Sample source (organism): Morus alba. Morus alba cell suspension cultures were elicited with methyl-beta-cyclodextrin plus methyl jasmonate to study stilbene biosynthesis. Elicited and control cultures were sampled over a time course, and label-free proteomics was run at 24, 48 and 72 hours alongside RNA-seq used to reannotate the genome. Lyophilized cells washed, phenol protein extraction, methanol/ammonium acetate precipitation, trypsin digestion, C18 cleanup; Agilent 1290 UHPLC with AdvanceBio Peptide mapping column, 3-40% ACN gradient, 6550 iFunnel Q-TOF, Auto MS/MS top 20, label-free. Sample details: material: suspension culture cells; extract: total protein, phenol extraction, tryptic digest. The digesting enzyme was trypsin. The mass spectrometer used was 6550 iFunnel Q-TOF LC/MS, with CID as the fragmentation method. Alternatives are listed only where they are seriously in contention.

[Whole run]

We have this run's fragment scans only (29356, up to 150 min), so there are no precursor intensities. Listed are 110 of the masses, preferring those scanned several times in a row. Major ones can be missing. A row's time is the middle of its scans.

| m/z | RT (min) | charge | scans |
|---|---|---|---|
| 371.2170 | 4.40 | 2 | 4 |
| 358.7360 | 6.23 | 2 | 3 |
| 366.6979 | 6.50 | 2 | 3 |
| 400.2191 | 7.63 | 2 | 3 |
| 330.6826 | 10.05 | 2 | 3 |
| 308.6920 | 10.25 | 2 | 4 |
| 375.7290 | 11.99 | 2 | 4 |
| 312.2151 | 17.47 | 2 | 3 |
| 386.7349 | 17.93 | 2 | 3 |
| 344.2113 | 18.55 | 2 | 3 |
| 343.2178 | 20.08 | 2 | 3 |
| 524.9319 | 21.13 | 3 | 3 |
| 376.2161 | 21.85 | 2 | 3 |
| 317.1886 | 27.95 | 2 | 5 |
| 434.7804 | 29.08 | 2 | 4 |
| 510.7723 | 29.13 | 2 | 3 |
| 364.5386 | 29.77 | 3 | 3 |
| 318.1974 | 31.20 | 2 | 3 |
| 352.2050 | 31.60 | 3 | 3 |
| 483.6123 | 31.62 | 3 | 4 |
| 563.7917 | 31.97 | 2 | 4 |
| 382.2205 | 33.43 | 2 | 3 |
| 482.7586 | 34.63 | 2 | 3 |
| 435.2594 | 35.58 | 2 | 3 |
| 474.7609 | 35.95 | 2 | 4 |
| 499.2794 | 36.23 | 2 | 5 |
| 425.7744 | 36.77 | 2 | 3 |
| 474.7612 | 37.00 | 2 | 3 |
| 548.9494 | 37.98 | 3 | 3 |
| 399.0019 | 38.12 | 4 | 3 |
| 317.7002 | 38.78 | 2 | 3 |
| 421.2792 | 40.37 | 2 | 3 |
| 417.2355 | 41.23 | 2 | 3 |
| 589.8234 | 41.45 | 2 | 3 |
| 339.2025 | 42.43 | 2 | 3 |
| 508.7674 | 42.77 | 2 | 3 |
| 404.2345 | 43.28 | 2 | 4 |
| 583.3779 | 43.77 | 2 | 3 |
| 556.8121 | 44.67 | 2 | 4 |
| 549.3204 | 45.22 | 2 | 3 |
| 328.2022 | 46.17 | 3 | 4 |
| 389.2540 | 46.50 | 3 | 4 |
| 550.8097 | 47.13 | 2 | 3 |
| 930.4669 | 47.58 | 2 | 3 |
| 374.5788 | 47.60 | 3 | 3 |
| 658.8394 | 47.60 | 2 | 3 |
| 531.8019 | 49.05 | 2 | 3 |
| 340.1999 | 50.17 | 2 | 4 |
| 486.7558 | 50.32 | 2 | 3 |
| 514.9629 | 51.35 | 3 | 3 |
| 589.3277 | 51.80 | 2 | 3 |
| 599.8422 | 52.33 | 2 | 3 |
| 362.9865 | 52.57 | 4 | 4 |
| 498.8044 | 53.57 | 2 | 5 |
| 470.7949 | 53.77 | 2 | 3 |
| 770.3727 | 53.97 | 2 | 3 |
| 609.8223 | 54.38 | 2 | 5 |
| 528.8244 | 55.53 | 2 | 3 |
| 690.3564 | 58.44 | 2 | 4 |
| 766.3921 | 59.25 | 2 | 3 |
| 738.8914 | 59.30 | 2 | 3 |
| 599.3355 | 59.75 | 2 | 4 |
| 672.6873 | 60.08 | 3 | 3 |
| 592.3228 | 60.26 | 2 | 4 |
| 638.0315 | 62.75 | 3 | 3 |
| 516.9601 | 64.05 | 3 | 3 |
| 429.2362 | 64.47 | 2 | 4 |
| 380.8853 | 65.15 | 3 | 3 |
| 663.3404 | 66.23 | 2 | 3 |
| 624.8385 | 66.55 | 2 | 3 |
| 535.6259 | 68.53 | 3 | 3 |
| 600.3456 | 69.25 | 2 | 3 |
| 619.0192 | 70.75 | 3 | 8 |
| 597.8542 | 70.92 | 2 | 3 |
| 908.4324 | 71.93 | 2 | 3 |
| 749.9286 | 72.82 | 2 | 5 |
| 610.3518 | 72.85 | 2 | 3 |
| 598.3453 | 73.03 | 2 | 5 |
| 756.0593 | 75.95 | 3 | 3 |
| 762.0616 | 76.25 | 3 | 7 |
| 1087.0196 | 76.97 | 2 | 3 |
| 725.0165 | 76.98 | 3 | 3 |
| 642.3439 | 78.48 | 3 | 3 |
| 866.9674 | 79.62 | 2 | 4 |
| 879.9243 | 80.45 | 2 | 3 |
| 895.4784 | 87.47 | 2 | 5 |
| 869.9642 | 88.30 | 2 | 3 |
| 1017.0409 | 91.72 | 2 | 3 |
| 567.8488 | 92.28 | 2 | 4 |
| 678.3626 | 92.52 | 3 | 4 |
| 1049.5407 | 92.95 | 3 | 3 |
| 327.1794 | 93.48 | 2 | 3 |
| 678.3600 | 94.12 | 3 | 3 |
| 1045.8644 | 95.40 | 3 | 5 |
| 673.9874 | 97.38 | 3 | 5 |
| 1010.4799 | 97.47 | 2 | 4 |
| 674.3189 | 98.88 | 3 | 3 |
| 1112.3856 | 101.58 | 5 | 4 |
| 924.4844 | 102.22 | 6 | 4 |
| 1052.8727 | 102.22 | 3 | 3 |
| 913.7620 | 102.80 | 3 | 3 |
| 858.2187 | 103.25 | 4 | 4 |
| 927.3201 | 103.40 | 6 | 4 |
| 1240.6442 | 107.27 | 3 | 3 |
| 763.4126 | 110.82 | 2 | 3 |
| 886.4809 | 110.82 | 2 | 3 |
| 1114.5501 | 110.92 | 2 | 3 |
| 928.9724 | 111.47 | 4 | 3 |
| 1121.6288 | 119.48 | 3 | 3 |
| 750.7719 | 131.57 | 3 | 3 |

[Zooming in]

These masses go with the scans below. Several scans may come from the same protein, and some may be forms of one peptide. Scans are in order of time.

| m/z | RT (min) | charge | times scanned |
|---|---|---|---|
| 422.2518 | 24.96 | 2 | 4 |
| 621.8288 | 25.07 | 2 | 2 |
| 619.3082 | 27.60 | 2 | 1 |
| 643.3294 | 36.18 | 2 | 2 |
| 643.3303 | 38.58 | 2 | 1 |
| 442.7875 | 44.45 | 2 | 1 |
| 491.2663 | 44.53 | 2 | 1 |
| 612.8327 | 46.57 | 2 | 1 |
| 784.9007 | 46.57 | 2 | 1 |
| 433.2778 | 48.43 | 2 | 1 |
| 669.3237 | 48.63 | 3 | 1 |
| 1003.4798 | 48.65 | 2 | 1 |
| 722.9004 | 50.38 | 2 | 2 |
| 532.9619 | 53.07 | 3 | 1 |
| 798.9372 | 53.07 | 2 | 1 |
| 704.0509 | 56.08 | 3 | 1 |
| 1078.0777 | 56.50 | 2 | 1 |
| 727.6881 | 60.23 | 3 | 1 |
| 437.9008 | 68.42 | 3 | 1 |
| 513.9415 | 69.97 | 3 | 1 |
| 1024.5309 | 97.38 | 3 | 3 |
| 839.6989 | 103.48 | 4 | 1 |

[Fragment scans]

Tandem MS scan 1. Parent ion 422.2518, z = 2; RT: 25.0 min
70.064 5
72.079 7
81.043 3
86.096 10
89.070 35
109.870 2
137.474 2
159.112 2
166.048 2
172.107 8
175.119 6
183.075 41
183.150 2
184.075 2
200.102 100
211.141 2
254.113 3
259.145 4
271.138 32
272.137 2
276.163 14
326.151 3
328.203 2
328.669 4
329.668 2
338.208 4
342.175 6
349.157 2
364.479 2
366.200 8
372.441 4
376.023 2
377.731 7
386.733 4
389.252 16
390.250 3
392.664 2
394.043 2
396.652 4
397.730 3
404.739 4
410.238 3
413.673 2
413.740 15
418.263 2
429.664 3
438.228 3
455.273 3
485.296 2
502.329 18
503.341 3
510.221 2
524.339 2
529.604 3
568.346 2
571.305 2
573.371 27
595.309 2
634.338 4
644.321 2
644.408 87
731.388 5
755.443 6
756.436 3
Peak assignments: y1 +R 175.119; y2 +T 276.163; y3 +L 389.252; y4 +L 502.329; y5 +A 573.371; y6 +A 644.408; y7++ +Q 386.733; b2 +AQ 200.102; b3 +A 271.138; b4 +A 342.175; b6 +LL 568.346; y2-NH3 259.145; y4-NH3 485.296; y7-NH3 755.443; y7-H2O++ 377.731; b2-NH3 183.075; b3-NH3 254.113; b5-NH3 438.228; a2 172.107; p-NH3++ 413.740; immonium L/I 86.096
First choice: AQAALLTR (confidence 90%)
Protein: Fructose-bisphosphate aldolase (L484_013807, W9R450, Morus notabilis)

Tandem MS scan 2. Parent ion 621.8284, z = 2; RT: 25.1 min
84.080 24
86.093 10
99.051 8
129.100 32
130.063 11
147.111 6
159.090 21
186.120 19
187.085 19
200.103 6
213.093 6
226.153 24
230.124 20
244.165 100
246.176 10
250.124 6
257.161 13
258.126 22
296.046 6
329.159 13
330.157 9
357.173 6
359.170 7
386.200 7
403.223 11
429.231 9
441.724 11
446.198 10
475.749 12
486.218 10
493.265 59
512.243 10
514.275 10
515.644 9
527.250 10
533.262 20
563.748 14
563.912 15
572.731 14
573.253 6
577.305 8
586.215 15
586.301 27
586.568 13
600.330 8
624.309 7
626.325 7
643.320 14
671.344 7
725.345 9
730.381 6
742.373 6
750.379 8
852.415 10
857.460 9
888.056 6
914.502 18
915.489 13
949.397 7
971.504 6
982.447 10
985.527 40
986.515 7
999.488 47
Peak assignments: y1 +K 147.111; y2 +P 244.165; y5 +ENI 600.330; y7 +KE 857.460; y8 +G 914.502; y9 +A 985.527; y9++ 493.265; y10++ +W 586.301; b2 +AW 258.126; b3 +A 329.159; b5 +GK 514.275; b6 +E 643.320; b9 +ENI 999.488; y1-H2O 129.100; y2-H2O 226.153; y10-H2O++ 577.305; b9-NH3 982.447; int AGK 257.161; int ENI 357.173; int AGKE 386.200; int EENI 486.218; immonium K-NH3 84.080; immonium W 159.090
First choice: AWAGKEENIPK (confidence 99%)
Protein: Fructose-bisphosphate aldolase (L484_013807, W9R450, Morus notabilis)

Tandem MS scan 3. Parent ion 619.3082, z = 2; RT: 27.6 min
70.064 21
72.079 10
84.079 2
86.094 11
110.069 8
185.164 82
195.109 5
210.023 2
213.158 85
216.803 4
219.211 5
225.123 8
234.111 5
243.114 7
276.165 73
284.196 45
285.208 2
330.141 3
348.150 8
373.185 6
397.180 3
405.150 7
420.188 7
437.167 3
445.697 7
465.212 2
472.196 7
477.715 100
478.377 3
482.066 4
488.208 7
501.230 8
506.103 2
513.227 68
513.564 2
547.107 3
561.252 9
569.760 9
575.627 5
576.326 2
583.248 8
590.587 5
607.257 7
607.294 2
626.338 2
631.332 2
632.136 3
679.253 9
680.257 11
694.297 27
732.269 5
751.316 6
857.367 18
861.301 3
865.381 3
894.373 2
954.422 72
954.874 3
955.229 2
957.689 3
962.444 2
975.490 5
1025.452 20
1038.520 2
Peak assignments: y2 +TR 276.165; y5 +SED 607.257; y6 +S 694.297; y7 +Y 857.367; y8 +P 954.422; y8++ 477.715; y9 +A 1025.452; y9++ 513.227; b2 +VL 213.158; b3 +A 284.196; b6 +PYS 631.332; b9 +SED 962.444; y3-H2O 373.185; y7-H2O++ 420.188; y10-NH3++ 561.252; a2 185.164; int PYSSED 679.253; immonium P 70.064; immonium V 72.079; immonium L/I 86.094
First choice: VLAPYSSEDTR (confidence 99%)
Protein: Pyruvate dehydrogenase E1 component subunit beta (L484_017496, W9QLC8, Morus notabilis)

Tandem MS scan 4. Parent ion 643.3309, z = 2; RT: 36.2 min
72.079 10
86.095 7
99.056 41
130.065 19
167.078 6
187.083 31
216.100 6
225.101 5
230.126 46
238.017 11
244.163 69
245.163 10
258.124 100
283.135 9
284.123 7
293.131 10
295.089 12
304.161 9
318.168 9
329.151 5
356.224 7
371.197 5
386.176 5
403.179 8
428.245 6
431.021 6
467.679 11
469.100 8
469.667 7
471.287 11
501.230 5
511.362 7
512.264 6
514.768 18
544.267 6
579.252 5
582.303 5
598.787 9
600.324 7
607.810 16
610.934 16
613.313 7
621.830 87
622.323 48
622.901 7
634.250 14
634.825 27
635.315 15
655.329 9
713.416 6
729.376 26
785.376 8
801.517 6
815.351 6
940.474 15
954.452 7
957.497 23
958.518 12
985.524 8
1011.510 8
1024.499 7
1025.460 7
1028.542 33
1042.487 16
Against scan 2, the neutral mass is about 43.01 Da heavier. Shared peaks include scan 2's b2, y2 and y5. Shifted by that mass, divided by the ion's charge: that scan's b9 to 1042.487, y8 to 957.497, y9 to 1028.542, y9++ to 514.768, y10++ to 607.810.
Peak assignments: y2 +PK 244.163; y4 +NI 471.287; y5 +E 600.324; y6 +E 729.376; y8 +GK[+43.0058] 957.497; y9 +A 1028.542; y9++ 514.768; y10++ +W 607.810; b2 +AW 258.124; b4 +AG 386.176; b7 +K[+43.0058]EE 815.351; b9 +NI 1042.487; y8-NH3 940.474; y9-NH3 1011.510; b9-H2O 1024.499; b9-NH3 1025.460; a2 230.126; p-NH3++ 634.825; immonium L/I 86.095
First choice: AWAGK[+43.0058]EENIPK (confidence 65%)
Protein: Fructose-bisphosphate aldolase (L484_013807, W9R450, Morus notabilis), if the peptide is right

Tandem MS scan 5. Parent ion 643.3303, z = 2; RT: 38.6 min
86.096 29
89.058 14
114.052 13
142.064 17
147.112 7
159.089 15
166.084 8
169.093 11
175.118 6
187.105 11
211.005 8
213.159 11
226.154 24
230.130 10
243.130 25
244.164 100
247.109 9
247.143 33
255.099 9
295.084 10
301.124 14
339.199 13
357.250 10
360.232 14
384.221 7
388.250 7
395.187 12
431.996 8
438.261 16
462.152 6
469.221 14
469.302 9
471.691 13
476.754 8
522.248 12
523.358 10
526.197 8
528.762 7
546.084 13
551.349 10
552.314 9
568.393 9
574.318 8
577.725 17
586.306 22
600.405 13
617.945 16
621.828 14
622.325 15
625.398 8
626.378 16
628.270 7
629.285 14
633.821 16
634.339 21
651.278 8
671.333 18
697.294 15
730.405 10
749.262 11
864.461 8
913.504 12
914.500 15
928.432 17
Relative to scan 2, the neutral mass is about 43.00 Da heavier. The peaks in common include that scan's y1, y2, y8 and y10++. Moved by the same mass: scan 2's b2 to 301.124.
Peak assignments: y1 +K 147.112; y2 +P 244.164; y3 +I 357.250; y8 914.500; y10++ +WA 586.306; b2 +[+43.0058]-AW 301.124; y2-H2O 226.154; immonium L/I 86.096; immonium W 159.089
First choice: [+43.0058]-AWAGKEENIPK (confidence 85%)
Protein: Fructose-bisphosphate aldolase (L484_013807, W9R450, Morus notabilis)

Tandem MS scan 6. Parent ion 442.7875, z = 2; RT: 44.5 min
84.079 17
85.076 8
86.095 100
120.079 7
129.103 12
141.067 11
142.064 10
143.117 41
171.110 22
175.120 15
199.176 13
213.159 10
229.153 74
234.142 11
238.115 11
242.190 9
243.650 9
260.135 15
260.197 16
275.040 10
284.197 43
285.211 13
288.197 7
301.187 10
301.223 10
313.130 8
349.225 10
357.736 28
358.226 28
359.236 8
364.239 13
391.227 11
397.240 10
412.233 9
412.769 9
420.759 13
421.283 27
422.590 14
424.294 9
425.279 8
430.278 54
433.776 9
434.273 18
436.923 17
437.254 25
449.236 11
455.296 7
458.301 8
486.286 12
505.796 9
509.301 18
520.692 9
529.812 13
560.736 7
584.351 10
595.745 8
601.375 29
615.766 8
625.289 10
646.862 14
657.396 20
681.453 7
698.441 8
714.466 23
Peak assignments: y1 +R 175.120; y3 +AI 359.236; y4 +A 430.278; y5 +K[+43.0058] 601.375; y6 +L 714.466; y6++ 357.736; b2 +GL 171.110; b3 +L 284.197; b4 +K[+43.0058] 455.296; y5-NH3 584.351; y6-NH3++ 349.225; b5-NH3 509.301; a2 143.117; p-H2O++ 433.776; p-NH3++ 434.273; immonium L/I 86.095
First choice: GLLK[+43.0058]AAIR (confidence 90%)
Protein: Pyruvate dehydrogenase E1 component subunit beta (L484_017496, W9QLC8, Morus notabilis)

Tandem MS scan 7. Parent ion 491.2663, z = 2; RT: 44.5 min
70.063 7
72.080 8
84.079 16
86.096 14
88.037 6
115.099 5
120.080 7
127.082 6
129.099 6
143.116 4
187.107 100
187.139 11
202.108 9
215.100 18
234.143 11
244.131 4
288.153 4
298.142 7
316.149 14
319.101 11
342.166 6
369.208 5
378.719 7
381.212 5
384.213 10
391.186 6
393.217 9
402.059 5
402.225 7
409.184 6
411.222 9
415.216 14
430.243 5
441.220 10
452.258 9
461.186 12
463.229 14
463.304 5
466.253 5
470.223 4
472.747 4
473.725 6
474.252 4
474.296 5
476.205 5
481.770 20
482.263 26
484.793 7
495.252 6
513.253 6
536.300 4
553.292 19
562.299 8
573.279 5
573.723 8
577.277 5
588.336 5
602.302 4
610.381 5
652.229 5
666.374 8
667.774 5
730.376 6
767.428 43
Peak assignments: y2 +SK 234.143; y3 +F 381.212; y4 +A 452.258; y5 +T 553.292; y6 +I 666.374; y7 +T 767.428; y7++ 384.213; b2 +DV 215.100; b3 +T 316.149; b3-H2O 298.142; b4-H2O 411.222; b7-H2O 730.376; a2 187.107; a3 288.153; p-H2O++ 482.263; immonium V 72.080; immonium K-NH3 84.079; immonium L/I 86.096; immonium F 120.080
First choice: DVTITAFSK (confidence 99%)
Protein: Pyruvate dehydrogenase E1 component subunit beta (L484_017496, W9QLC8, Morus notabilis)

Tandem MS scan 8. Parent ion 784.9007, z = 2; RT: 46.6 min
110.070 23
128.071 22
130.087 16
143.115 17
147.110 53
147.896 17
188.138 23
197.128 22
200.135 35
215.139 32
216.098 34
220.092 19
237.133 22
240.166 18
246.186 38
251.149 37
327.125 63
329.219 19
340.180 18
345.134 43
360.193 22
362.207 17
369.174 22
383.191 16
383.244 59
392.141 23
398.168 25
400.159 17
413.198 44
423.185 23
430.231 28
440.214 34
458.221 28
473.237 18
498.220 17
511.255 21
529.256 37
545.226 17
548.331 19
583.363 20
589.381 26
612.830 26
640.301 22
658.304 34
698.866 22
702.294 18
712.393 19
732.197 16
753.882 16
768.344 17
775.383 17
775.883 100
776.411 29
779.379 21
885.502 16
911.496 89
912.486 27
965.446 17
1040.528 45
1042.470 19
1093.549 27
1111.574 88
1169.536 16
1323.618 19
Peak assignments: y1 +K 147.110; y2 +V 246.186; y3 +H 383.244; y5 +SL 583.363; y6 +E 712.393; y9 +GAA 911.496; y10 +E 1040.528; y11 +A 1111.574; y12++ +L 612.830; y14++ +AT 698.866; b4 345.134; b5 +L 458.221; b6 +A 529.256; b7 +E 658.304; b14 1323.618; y1-NH3 130.087; y11-H2O 1093.549; b4-H2O 327.125; b5-H2O 440.214; b6-H2O 511.255; b7-H2O 640.301; b9-H2O 768.344; a3 216.098; a5 430.231; p-H2O++ 775.883; int TL-H2O 197.128; int TL 215.139; int HV 237.133; int LH 251.149; immonium H 110.070
First choice: GDATLAEGAAESLHVK (confidence 99%)
Protein: Fructose-bisphosphate aldolase (L484_013807, W9R450, Morus notabilis)

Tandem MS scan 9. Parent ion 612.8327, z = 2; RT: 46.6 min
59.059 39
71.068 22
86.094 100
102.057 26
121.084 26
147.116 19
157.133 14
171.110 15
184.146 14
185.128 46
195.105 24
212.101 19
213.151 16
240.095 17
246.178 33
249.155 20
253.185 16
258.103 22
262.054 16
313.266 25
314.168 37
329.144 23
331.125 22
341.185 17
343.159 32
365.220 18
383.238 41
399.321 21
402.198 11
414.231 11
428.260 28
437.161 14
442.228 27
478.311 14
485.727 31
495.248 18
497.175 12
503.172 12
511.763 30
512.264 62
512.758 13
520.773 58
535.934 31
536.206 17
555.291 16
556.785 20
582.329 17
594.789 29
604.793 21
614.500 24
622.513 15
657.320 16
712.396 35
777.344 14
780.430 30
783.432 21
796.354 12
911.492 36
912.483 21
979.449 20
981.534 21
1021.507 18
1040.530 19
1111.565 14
Compared with scan 8, this peptide measures about 344.14 Da lighter. Shared peaks include scan 8's y3, y6, y9, y10 and y11. Shifted by that mass: that scan's b7 to 314.168 (b3 here).
Peak assignments: y2 +VK 246.178; y3 +H 383.238; y6 +ESL 712.396; y7 +A 783.432; y9 +GA 911.492; y10 +E 1040.530; y10++ 520.773; y11 +A 1111.565; b2 +LA 185.128; b3 +E 314.168; b5 +GA 442.228; y4-H2O 478.311; y10-H2O++ 511.763; y10-NH3++ 512.264; b6-H2O 495.248; a2 157.133; a5 414.231; int AEGA 329.144; immonium L/I 86.094
First choice: LAEGAAESLHVK (confidence 99%)
Protein: Fructose-bisphosphate aldolase (L484_013807, W9R450, Morus notabilis)

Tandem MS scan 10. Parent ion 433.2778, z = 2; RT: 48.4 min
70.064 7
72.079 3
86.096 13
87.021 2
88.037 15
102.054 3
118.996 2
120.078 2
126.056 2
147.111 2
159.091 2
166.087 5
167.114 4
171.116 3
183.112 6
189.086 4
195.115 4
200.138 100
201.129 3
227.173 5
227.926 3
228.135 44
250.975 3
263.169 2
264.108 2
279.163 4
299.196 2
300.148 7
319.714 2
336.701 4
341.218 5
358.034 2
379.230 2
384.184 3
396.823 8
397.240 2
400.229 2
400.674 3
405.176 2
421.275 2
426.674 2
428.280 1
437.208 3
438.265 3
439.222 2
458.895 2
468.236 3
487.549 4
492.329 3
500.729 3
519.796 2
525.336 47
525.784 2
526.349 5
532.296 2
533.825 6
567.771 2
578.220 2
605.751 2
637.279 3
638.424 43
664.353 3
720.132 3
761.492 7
Peak assignments: y1 +K 147.111; y4 +PLA 428.280; y5 +P 525.336; y5++ 263.169; y6 +I 638.424; y6++ 319.714; b2 +NI 228.135; b3 +I 341.218; b4 +P 438.265; a2 200.138; int II 227.173; int PPLA 379.230; immonium P 70.064; immonium L/I 86.096
First choice: NIIPPLAK (confidence 80%)
Protein: L-lactate dehydrogenase (L484_019051, W9R4S2, Morus notabilis), if the peptide is right

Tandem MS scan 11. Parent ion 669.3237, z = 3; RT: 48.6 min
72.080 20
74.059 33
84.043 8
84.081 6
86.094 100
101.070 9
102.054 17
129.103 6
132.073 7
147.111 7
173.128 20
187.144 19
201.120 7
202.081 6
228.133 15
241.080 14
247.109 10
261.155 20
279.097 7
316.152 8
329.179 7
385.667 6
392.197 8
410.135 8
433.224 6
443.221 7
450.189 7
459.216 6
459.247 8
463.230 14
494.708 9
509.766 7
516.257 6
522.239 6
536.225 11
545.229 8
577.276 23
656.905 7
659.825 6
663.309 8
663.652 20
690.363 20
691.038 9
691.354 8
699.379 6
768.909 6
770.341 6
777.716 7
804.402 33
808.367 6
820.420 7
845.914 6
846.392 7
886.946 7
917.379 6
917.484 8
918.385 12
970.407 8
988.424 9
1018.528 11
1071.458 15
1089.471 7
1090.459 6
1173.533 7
Peak assignments: y1 +K 147.111; y1++ 74.059; y2 +N 261.155; y3 +M 392.197; y4 +A 463.230; y5 +N 577.276; y6 +L 690.363; y7 +N 804.402; y8 +L 917.484; y8++ 459.247; y9 +T 1018.528; y9++ 509.766; y15++ 846.392; b2 +LS 201.120; b5 +GGQ 443.221; b9 917.379; b10 +A 988.424; b11 +T 1089.471; y1-H2O 129.103; b8-H2O 770.341; b10-H2O 970.407; b11-H2O 1071.458; a2 173.128; p-H2O+++ 663.309; p-NH3+++ 663.652; int SGG 202.081; int LN 228.133; int TLN 329.179; immonium E-H2O 84.043; immonium K-NH3 84.081; immonium L/I 86.094; immonium Q 101.070; immonium E 102.054
First choice: LSGGQSEEEATLNLNAMNK (confidence 99%)
Protein: Fructose-bisphosphate aldolase (L484_013807, W9R450, Morus notabilis)

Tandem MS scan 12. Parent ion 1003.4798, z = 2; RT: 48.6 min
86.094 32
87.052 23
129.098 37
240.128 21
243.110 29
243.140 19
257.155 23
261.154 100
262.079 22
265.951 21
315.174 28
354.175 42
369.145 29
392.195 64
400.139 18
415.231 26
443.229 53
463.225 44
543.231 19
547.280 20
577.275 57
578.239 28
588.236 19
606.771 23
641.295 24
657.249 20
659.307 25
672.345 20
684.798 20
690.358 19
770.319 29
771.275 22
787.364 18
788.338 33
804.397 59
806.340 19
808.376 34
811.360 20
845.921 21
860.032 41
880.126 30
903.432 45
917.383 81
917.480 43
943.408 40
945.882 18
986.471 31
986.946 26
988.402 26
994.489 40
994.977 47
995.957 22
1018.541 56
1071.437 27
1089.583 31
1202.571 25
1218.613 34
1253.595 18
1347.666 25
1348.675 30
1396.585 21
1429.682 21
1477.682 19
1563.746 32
Same neutral mass as scan 11, at another charge and at about the same time. The peaks in common include scan 11's y2, y3, y4, y5, y6, y7, y8 and y9.
Peak assignments: y2 +NK 261.154; y3 +M 392.195; y4 +A 463.225; y5 +N 577.275; y6 +L 690.358; y7 +N 804.397; y8 +L 917.480; y9 +T 1018.541; y10 +A 1089.583; y11 +E 1218.613; y12 +E 1347.666; y14 +SE 1563.746; y17++ +GGQ 903.432; b5 443.229; b7 +SE 659.307; b8 +E 788.338; b9 +E 917.383; b10 +A 988.402; b12 +TL 1202.571; b14 +NL 1429.682; y7-NH3 787.364; b7-H2O 641.295; b8-H2O 770.319; a5 415.231; p-H2O++ 994.489; p-NH3++ 994.977; int GGQ 243.110; immonium L/I 86.094; y12 M+1 1348.675
First choice: LSGGQSEEEATLNLNAMNK (confidence 99%)
Protein: Fructose-bisphosphate aldolase (L484_013807, W9R450, Morus notabilis)

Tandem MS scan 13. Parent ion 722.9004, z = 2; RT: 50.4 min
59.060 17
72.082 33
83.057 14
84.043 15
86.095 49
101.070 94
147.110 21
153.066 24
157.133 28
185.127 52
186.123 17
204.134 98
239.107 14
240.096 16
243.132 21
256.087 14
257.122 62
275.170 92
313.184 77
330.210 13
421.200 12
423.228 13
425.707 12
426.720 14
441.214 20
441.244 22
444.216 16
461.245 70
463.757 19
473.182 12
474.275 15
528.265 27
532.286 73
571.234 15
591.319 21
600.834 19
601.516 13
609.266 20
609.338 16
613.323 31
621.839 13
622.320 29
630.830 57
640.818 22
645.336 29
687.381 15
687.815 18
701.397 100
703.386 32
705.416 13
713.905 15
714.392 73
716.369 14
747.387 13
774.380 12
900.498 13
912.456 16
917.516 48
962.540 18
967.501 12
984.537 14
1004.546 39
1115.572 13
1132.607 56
Peak assignments: y1 +K 147.110; y2 +G 204.134; y3 +A 275.170; y4 +W 461.245; y5 +A 532.286; y6 +K[+43.0058] 703.386; y8 +TL 917.516; y9 +S 1004.546; y10 +Q 1132.607; y11++ +Q 630.830; y12++ +L 687.381; b2 +AL 185.127; b3 +Q 313.184; b4 +Q 441.244; b9 984.537; y2-H2O 186.123; y8-NH3 900.498; y10-NH3 1115.572; y11-NH3++ 622.320; b4-H2O 423.228; a2 157.133; int QQ 257.122; immonium Q-NH3 84.043; immonium L/I 86.095; immonium Q 101.070
First choice: ALQQSTLK[+43.0058]AWAGK (confidence 90%)
Protein: Fructose-bisphosphate aldolase (L484_013807, W9R450, Morus notabilis)

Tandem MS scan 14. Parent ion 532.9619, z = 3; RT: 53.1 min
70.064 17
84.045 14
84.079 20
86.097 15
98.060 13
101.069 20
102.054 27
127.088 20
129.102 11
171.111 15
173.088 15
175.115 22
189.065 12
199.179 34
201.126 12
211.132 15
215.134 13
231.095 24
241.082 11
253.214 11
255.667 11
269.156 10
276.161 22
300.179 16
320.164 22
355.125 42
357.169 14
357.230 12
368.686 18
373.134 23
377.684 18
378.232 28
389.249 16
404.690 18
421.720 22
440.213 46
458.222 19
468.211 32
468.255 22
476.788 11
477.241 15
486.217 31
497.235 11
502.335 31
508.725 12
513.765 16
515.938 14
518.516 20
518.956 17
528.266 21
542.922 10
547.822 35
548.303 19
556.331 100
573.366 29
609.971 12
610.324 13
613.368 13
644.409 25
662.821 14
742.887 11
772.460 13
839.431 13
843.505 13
Compared with scan 1, this peptide measures about 753.37 Da heavier. Shared peaks include that scan's y2, y3, y4, y5 and y6.
Peak assignments: y2 +TR 276.161; y3 +L 389.249; y4 +L 502.335; y5 +A 573.366; y6 +A 644.409; y7 +Q 772.460; y8 +A 843.505; y10++ +PK[+43.0058] 556.331; b3 +EEN 373.134; b4 +I 486.217; b6++ +PK[+43.0058] 377.684; b8++ +AQ 477.241; y10-NH3++ 547.822; b2-H2O 241.082; b3-H2O 355.125; b4-H2O 468.211; b6-H2O++ 368.686; b7-NH3++ 404.690; a1 102.054; a2 231.095; a4 458.222; int PK[+43.0058]AQ 468.255; int PK[+43.0058]AQAA 610.324; immonium P 70.064; immonium E-H2O 84.045; immonium L/I 86.097
First choice: EENIPK[+43.0058]AQAALLTR (confidence 90%)
Protein: Fructose-bisphosphate aldolase (L484_013807, W9R450, Morus notabilis)

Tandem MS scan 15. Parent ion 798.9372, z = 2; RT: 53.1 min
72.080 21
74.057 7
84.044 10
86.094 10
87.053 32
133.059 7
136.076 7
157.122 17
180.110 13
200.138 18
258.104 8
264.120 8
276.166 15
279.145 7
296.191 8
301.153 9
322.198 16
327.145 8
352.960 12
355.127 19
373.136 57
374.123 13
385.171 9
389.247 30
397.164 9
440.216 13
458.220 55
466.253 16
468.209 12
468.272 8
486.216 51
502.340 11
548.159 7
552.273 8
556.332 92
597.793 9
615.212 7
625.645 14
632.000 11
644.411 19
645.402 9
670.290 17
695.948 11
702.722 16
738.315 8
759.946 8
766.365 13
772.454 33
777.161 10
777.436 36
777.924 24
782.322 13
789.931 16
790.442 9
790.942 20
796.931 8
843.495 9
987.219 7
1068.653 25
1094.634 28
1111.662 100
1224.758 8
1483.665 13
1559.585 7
The same neutral mass as scan 14, at another charge and at about the same time. Shared peaks include scan 14's b4, y2, y3, y4, y6, y7, y8 and y10++.
Peak assignments: y2 +TR 276.166; y3 +L 389.247; y4 +L 502.340; y6 +AA 644.411; y7 +Q 772.454; y8 +A 843.495; y10 +PK[+43.0058] 1111.662; y10++ 556.332; y11 +I 1224.758; b3 +EEN 373.136; b4 +I 486.216; y10-NH3 1094.634; b3-H2O 355.127; b4-H2O 468.209; a4 458.220; p-H2O++ 789.931; immonium E-H2O 84.044; immonium L/I 86.094
First choice: EENIPK[+43.0058]AQAALLTR (confidence 90%)
Protein: Fructose-bisphosphate aldolase (L484_013807, W9R450, Morus notabilis)

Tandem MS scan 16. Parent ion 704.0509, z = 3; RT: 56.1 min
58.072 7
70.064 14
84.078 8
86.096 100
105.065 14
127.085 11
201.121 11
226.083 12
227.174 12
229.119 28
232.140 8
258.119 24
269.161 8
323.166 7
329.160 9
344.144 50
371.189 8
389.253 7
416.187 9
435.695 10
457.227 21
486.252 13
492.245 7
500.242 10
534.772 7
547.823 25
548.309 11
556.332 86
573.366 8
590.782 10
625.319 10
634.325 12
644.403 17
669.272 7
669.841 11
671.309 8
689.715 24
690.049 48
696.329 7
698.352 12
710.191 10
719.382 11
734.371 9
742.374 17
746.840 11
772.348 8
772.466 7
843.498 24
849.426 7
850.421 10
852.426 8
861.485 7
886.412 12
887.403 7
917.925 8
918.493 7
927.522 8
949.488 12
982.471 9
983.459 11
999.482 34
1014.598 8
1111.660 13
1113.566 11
Compared with scan 14, the neutral mass is about 513.27 Da heavier. Shared peaks include scan 14's y3, y5, y6, y7, y8 and y10++. Moved by the same mass, divided by the ion's charge: scan 14's b3 to 886.412 (b8 here), b4 to 999.482 (b9 here), b6++ to 634.325 (b11++ here).
Peak assignments: y3 +LTR 389.253; y5 +AL 573.366; y6 +A 644.403; y7 +Q 772.466; y8 +A 843.498; y9 +K[+43.0058] 1014.598; y10 +P 1111.660; y10++ 556.332; b2 +AW 258.119; b3 +A 329.160; b7 772.348; b8 +N 886.412; b9 +I 999.482; b9++ 500.242; b11++ +PK[+43.0058] 634.325; b12++ +A 669.841; y10-NH3++ 547.823; y17-NH3++ 918.493; b6-H2O 625.319; b9-NH3 982.471; b16-H2O++ 852.426; int LL 227.174; int PK[+43.0058] 269.161; immonium P 70.064; immonium L/I 86.096
First choice: AWAGKEENIPK[+43.0058]AQAALLTR (confidence 90%)
Protein: Fructose-bisphosphate aldolase (L484_013807, W9R450, Morus notabilis)

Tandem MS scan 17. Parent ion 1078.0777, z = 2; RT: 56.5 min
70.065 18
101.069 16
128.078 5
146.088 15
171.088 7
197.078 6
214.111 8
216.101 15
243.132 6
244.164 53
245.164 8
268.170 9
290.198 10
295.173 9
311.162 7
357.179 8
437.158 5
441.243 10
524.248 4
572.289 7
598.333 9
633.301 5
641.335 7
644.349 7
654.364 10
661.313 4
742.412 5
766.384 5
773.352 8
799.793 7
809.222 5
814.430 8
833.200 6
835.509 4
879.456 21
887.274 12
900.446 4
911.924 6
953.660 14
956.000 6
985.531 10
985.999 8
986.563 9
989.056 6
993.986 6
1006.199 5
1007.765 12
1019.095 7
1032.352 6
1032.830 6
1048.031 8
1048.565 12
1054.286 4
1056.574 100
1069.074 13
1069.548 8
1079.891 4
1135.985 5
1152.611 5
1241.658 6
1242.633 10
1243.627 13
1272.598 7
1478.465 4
Peak assignments: y2 +PK 244.164; y9 985.531; y11 +AW 1242.633; y14++ +TLK[+43.0058] 814.430; y17++ +QQS 985.999; b4 441.243; b7 +STL 742.412; b11 1241.658; b3-H2O 295.173; b10-H2O 1152.611; b12-NH3++ 641.335; p-H2O++ 1069.074; p-NH3++ 1069.548; immonium P 70.065; immonium Q 101.069; y11 M+1 1243.627
First choice: ALQQSTLK[+43.0058]AWAGKEENIPK (confidence 35%)
Protein: Fructose-bisphosphate aldolase (L484_013807, W9R450, Morus notabilis), if the peptide is right

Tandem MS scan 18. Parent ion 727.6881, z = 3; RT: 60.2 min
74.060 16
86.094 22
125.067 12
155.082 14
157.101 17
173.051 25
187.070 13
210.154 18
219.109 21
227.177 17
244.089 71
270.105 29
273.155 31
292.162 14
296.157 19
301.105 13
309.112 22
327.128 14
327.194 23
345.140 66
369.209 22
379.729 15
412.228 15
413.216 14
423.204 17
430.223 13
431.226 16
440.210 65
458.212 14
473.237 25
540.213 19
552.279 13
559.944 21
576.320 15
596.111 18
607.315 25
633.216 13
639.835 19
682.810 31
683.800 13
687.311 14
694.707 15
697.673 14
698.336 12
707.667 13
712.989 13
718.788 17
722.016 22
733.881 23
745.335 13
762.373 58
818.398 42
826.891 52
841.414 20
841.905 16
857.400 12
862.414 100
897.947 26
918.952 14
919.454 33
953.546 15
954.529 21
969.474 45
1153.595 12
Peak assignments: y3 +YKY 473.237; y11++ 698.336; y13++ +GA 762.373; y14++ +E 826.891; y15++ +A 862.414; y16++ +L 918.952; y17++ +T 969.474; b2 +GD 173.051; b3 +A 244.089; b4 +T 345.140; b10 857.400; y2-H2O 292.162; y6-NH3 841.414; b4-H2O 327.128; b5-H2O 440.210; p-NH3+++ 722.016; int DA 187.070; immonium T 74.060; immonium L/I 86.094
First choice: GDATLAEGAAESLHVK[+43.0058]DYKY (confidence 25%)
Protein: Fructose-bisphosphate aldolase (L484_013807, W9R450, Morus notabilis), if the peptide is right

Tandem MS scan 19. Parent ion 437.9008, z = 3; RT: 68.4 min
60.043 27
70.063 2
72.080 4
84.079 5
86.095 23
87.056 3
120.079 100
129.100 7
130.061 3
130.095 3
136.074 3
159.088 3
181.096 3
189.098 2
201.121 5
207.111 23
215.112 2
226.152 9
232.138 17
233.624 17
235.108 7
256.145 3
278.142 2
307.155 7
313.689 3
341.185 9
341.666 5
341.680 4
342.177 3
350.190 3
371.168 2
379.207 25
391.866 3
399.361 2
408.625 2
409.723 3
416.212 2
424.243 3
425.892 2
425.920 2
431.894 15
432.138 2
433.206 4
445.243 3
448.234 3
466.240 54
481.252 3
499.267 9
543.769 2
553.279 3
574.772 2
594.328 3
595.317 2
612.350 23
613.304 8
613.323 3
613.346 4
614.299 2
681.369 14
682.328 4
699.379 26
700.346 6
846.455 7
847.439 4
Peak assignments: y2 +GR 232.138; y3 +F 379.207; y4 +S 466.240; y4++ 233.624; y5 +F 613.304; y5++ 307.155; y6 +S 700.346; y9++ +WSL 543.769; b2 +KP 226.152; b4 +WS 499.267; b5 +L 612.350; b6 +S 699.379; b6++ 350.190; b7 +F 846.455; y2-NH3 215.112; y4-H2O 448.234; y6-H2O 682.328; y6-H2O++ 341.666; b4-H2O 481.252; b5-NH3 595.317; b6-H2O 681.369; b6-H2O++ 341.185; b6-NH3++ 341.680; p-H2O+++ 431.894; int SL 201.121; int SF-CO 207.111; int SF 235.108; int PWS 371.168; immonium S 60.043; immonium P 70.063; immonium K-NH3 84.079; immonium L/I 86.095; immonium F 120.079
First choice: KPWSLSFSFGR (confidence 99%)
Protein: Fructose-bisphosphate aldolase (L484_013807, W9R450, Morus notabilis)

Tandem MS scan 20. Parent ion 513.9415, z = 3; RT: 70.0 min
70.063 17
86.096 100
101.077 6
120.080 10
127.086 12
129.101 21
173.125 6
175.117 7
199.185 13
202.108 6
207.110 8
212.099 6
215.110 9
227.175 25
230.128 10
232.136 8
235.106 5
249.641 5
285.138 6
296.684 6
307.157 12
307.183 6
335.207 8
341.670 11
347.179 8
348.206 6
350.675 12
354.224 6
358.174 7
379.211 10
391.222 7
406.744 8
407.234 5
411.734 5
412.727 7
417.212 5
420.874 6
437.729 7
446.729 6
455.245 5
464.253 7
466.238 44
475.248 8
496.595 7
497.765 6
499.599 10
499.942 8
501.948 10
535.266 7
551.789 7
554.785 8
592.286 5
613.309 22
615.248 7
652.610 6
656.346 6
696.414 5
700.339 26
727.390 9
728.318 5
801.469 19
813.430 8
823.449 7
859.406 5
Against scan 19, this peptide measures about 228.12 Da heavier. Shared peaks include that scan's y3, y4, y5, y5++ and y6. Moved by the same mass, divided by the ion's charge: scan 19's b4 to 727.390 (b6 here), b6++ to 464.253 (b8++ here).
Peak assignments: y1 +R 175.117; y3 +FG 379.211; y4 +S 466.238; y5 +F 613.309; y5++ 307.157; y6 +S 700.339; y6++ 350.675; y7 +L 813.430; y11++ 656.346; b6 727.390; b8++ +LS 464.253; y2-NH3 215.110; y6-H2O++ 341.670; y9-NH3++ 535.266; b2-NH3 212.099; b7-NH3 823.449; b7-H2O++ 411.734; b8-H2O++ 455.245; int SF 235.106; immonium P 70.063; immonium L/I 86.096; immonium F 120.080
First choice: GK[+43.0058]KPWSLSFSFGR (confidence 70%); or [+43.0058]-GKKPWSLSFSFGR (confidence 10%); or GKK[+43.0058]PWSLSFSFGR (confidence 5%)
Protein: Fructose-bisphosphate aldolase (L484_013807, W9R450, Morus notabilis)

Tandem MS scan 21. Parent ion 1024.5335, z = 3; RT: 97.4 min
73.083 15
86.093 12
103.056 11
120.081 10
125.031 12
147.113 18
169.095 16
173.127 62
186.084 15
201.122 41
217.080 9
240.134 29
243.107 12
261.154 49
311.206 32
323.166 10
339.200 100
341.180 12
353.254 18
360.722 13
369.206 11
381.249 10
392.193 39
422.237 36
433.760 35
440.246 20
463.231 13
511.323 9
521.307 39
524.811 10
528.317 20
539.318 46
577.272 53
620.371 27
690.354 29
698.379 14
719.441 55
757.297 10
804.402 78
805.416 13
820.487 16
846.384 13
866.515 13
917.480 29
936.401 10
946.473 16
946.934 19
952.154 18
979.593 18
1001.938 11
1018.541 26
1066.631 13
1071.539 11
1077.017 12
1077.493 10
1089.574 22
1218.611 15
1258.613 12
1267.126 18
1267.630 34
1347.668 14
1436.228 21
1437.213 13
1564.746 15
Compared with scan 11, this peptide measures about 1065.63 Da heavier. Recurring here: scan 11's y3, y4, y5, y6, y7, y8, y9 and y15++.
Peak assignments: y1 +K 147.113; y2 +N 261.154; y3 +M 392.193; y4 +A 463.231; y5 +N 577.272; y6 +L 690.354; y7 +N 804.402; y8 +L 917.480; y9 +T 1018.541; y10 +A 1089.574; y11 +E 1218.611; y12 +E 1347.668; y15++ +QSE 846.384; y18++ +SGG 946.934; y20++ +FL 1077.017; y24++ 1267.126; y28++ 1436.228; b2 +TV 201.122; b5 +PAA 440.246; b6 +V 539.318; b9 +PAI 820.487; b11 +VF 1066.631; y24-NH3++ 1258.613; b5-H2O 422.237; b6-H2O 521.307; a2 173.127; a6 511.323; int PA 169.095; int SE 217.080; int PAA 240.134; int GGQ 243.107; int VPAA 339.200; int VPAI 381.249; int PAIVF 528.317; immonium F 120.081; y24++ M+1 1267.630
First choice: TVPAAVPAIVFLSGGQSEEEATLNLNAMNK (confidence 99%)
Protein: Fructose-bisphosphate aldolase (L484_013807, W9R450, Morus notabilis)

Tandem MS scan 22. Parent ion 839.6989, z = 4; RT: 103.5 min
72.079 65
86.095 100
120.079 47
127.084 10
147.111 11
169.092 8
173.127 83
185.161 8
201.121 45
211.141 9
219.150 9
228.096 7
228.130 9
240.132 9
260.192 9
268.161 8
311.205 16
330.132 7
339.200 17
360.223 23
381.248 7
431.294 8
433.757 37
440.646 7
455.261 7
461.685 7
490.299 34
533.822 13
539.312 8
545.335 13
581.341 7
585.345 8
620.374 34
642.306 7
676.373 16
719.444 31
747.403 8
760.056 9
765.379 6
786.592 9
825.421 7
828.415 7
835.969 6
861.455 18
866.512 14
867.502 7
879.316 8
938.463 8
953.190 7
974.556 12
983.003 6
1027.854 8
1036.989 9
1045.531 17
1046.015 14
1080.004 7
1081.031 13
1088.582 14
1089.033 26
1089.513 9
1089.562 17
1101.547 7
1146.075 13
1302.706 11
Peak assignments: y1 +K 147.111; y2 +L 260.192; y3 +K[+43.0058] 431.294; y4 +N 545.335; y5 +M 676.373; y6 +A 747.403; y7 +N 861.455; y9 +NL 1088.582; y11 +TL 1302.706; b2 +TV 201.121; b6 539.312; y19-NH3++ 1036.989; y20-H2O++ 1080.004; a2 173.127; int LN 228.130; int PAA 240.132; int VPA 268.161; int VPAA 339.200; int IVF 360.223; int VPAI 381.248; immonium V 72.079; immonium L/I 86.095; immonium F 120.079
First choice: TVPAAVPAIVFLSGGQSEEEATLNLNAMNK[+43.0058]LK (confidence 35%)
Protein: Fructose-bisphosphate aldolase (L484_013807, W9R450, Morus notabilis), if the peptide is right

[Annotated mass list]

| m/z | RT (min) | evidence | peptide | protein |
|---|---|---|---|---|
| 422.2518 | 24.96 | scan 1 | AQAALLTR | Fructose-bisphosphate aldolase (W9R450) |
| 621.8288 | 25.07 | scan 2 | AWAGKEENIPK | Fructose-bisphosphate aldolase (W9R450) |
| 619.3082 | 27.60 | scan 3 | VLAPYSSEDTR | Pyruvate dehydrogenase E1 component subunit beta (W9QLC8) |
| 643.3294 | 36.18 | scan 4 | AWAGK[+43.0058]EENIPK (uncertain) | Fructose-bisphosphate aldolase (W9R450), if the peptide is right |
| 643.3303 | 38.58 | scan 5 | [+43.0058]-AWAGKEENIPK | Fructose-bisphosphate aldolase (W9R450) |
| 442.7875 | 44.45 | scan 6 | GLLK[+43.0058]AAIR | Pyruvate dehydrogenase E1 component subunit beta (W9QLC8) |
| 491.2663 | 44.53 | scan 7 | DVTITAFSK | Pyruvate dehydrogenase E1 component subunit beta (W9QLC8) |
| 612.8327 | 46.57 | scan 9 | LAEGAAESLHVK | Fructose-bisphosphate aldolase (W9R450) |
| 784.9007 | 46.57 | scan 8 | GDATLAEGAAESLHVK | Fructose-bisphosphate aldolase (W9R450) |
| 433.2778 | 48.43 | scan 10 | NIIPPLAK (uncertain) | L-lactate dehydrogenase (W9R4S2), if the peptide is right |
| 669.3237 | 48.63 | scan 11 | LSGGQSEEEATLNLNAMNK | Fructose-bisphosphate aldolase (W9R450) |
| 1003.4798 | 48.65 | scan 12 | LSGGQSEEEATLNLNAMNK | Fructose-bisphosphate aldolase (W9R450) |
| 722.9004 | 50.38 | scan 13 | ALQQSTLK[+43.0058]AWAGK | Fructose-bisphosphate aldolase (W9R450) |
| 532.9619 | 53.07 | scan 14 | EENIPK[+43.0058]AQAALLTR | Fructose-bisphosphate aldolase (W9R450) |
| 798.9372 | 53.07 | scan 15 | EENIPK[+43.0058]AQAALLTR | Fructose-bisphosphate aldolase (W9R450) |
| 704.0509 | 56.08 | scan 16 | AWAGKEENIPK[+43.0058]AQAALLTR | Fructose-bisphosphate aldolase (W9R450) |
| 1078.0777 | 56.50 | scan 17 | ALQQSTLK[+43.0058]AWAGKEENIPK (only a guess) | Fructose-bisphosphate aldolase (W9R450), if the peptide is right |
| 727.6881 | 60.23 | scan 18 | GDATLAEGAAESLHVK[+43.0058]DYKY (only a guess) | Fructose-bisphosphate aldolase (W9R450), if the peptide is right |
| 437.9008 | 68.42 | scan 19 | KPWSLSFSFGR | Fructose-bisphosphate aldolase (W9R450) |
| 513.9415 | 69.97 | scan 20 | GK[+43.0058]KPWSLSFSFGR (site uncertain) | Fructose-bisphosphate aldolase (W9R450) |
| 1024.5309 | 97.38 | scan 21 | TVPAAVPAIVFLSGGQSEEEATLNLNAMNK | Fructose-bisphosphate aldolase (W9R450) |
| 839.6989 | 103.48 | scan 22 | TVPAAVPAIVFLSGGQSEEEATLNLNAMNK[+43.0058]LK (only a guess) | Fructose-bisphosphate aldolase (W9R450), if the peptide is right |

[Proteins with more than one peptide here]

- Scans 1, 2, 5, 8, 9, 11, 12, 13, 14, 15, 16, 19, 20 and 21: 11 peptides of Fructose-bisphosphate aldolase (L484_013807, W9R450, Morus notabilis). These scans cover residues 254-283, 286-325 and 339-354 of its 358 residues. Scans 4, 17, 18 and 22 may belong here too.
- Scans 3, 6 and 7: 3 peptides of Pyruvate dehydrogenase E1 component subunit beta (L484_017496, W9QLC8, Morus notabilis). These scans cover residues 180-198 and 242-250 of its 294 residues.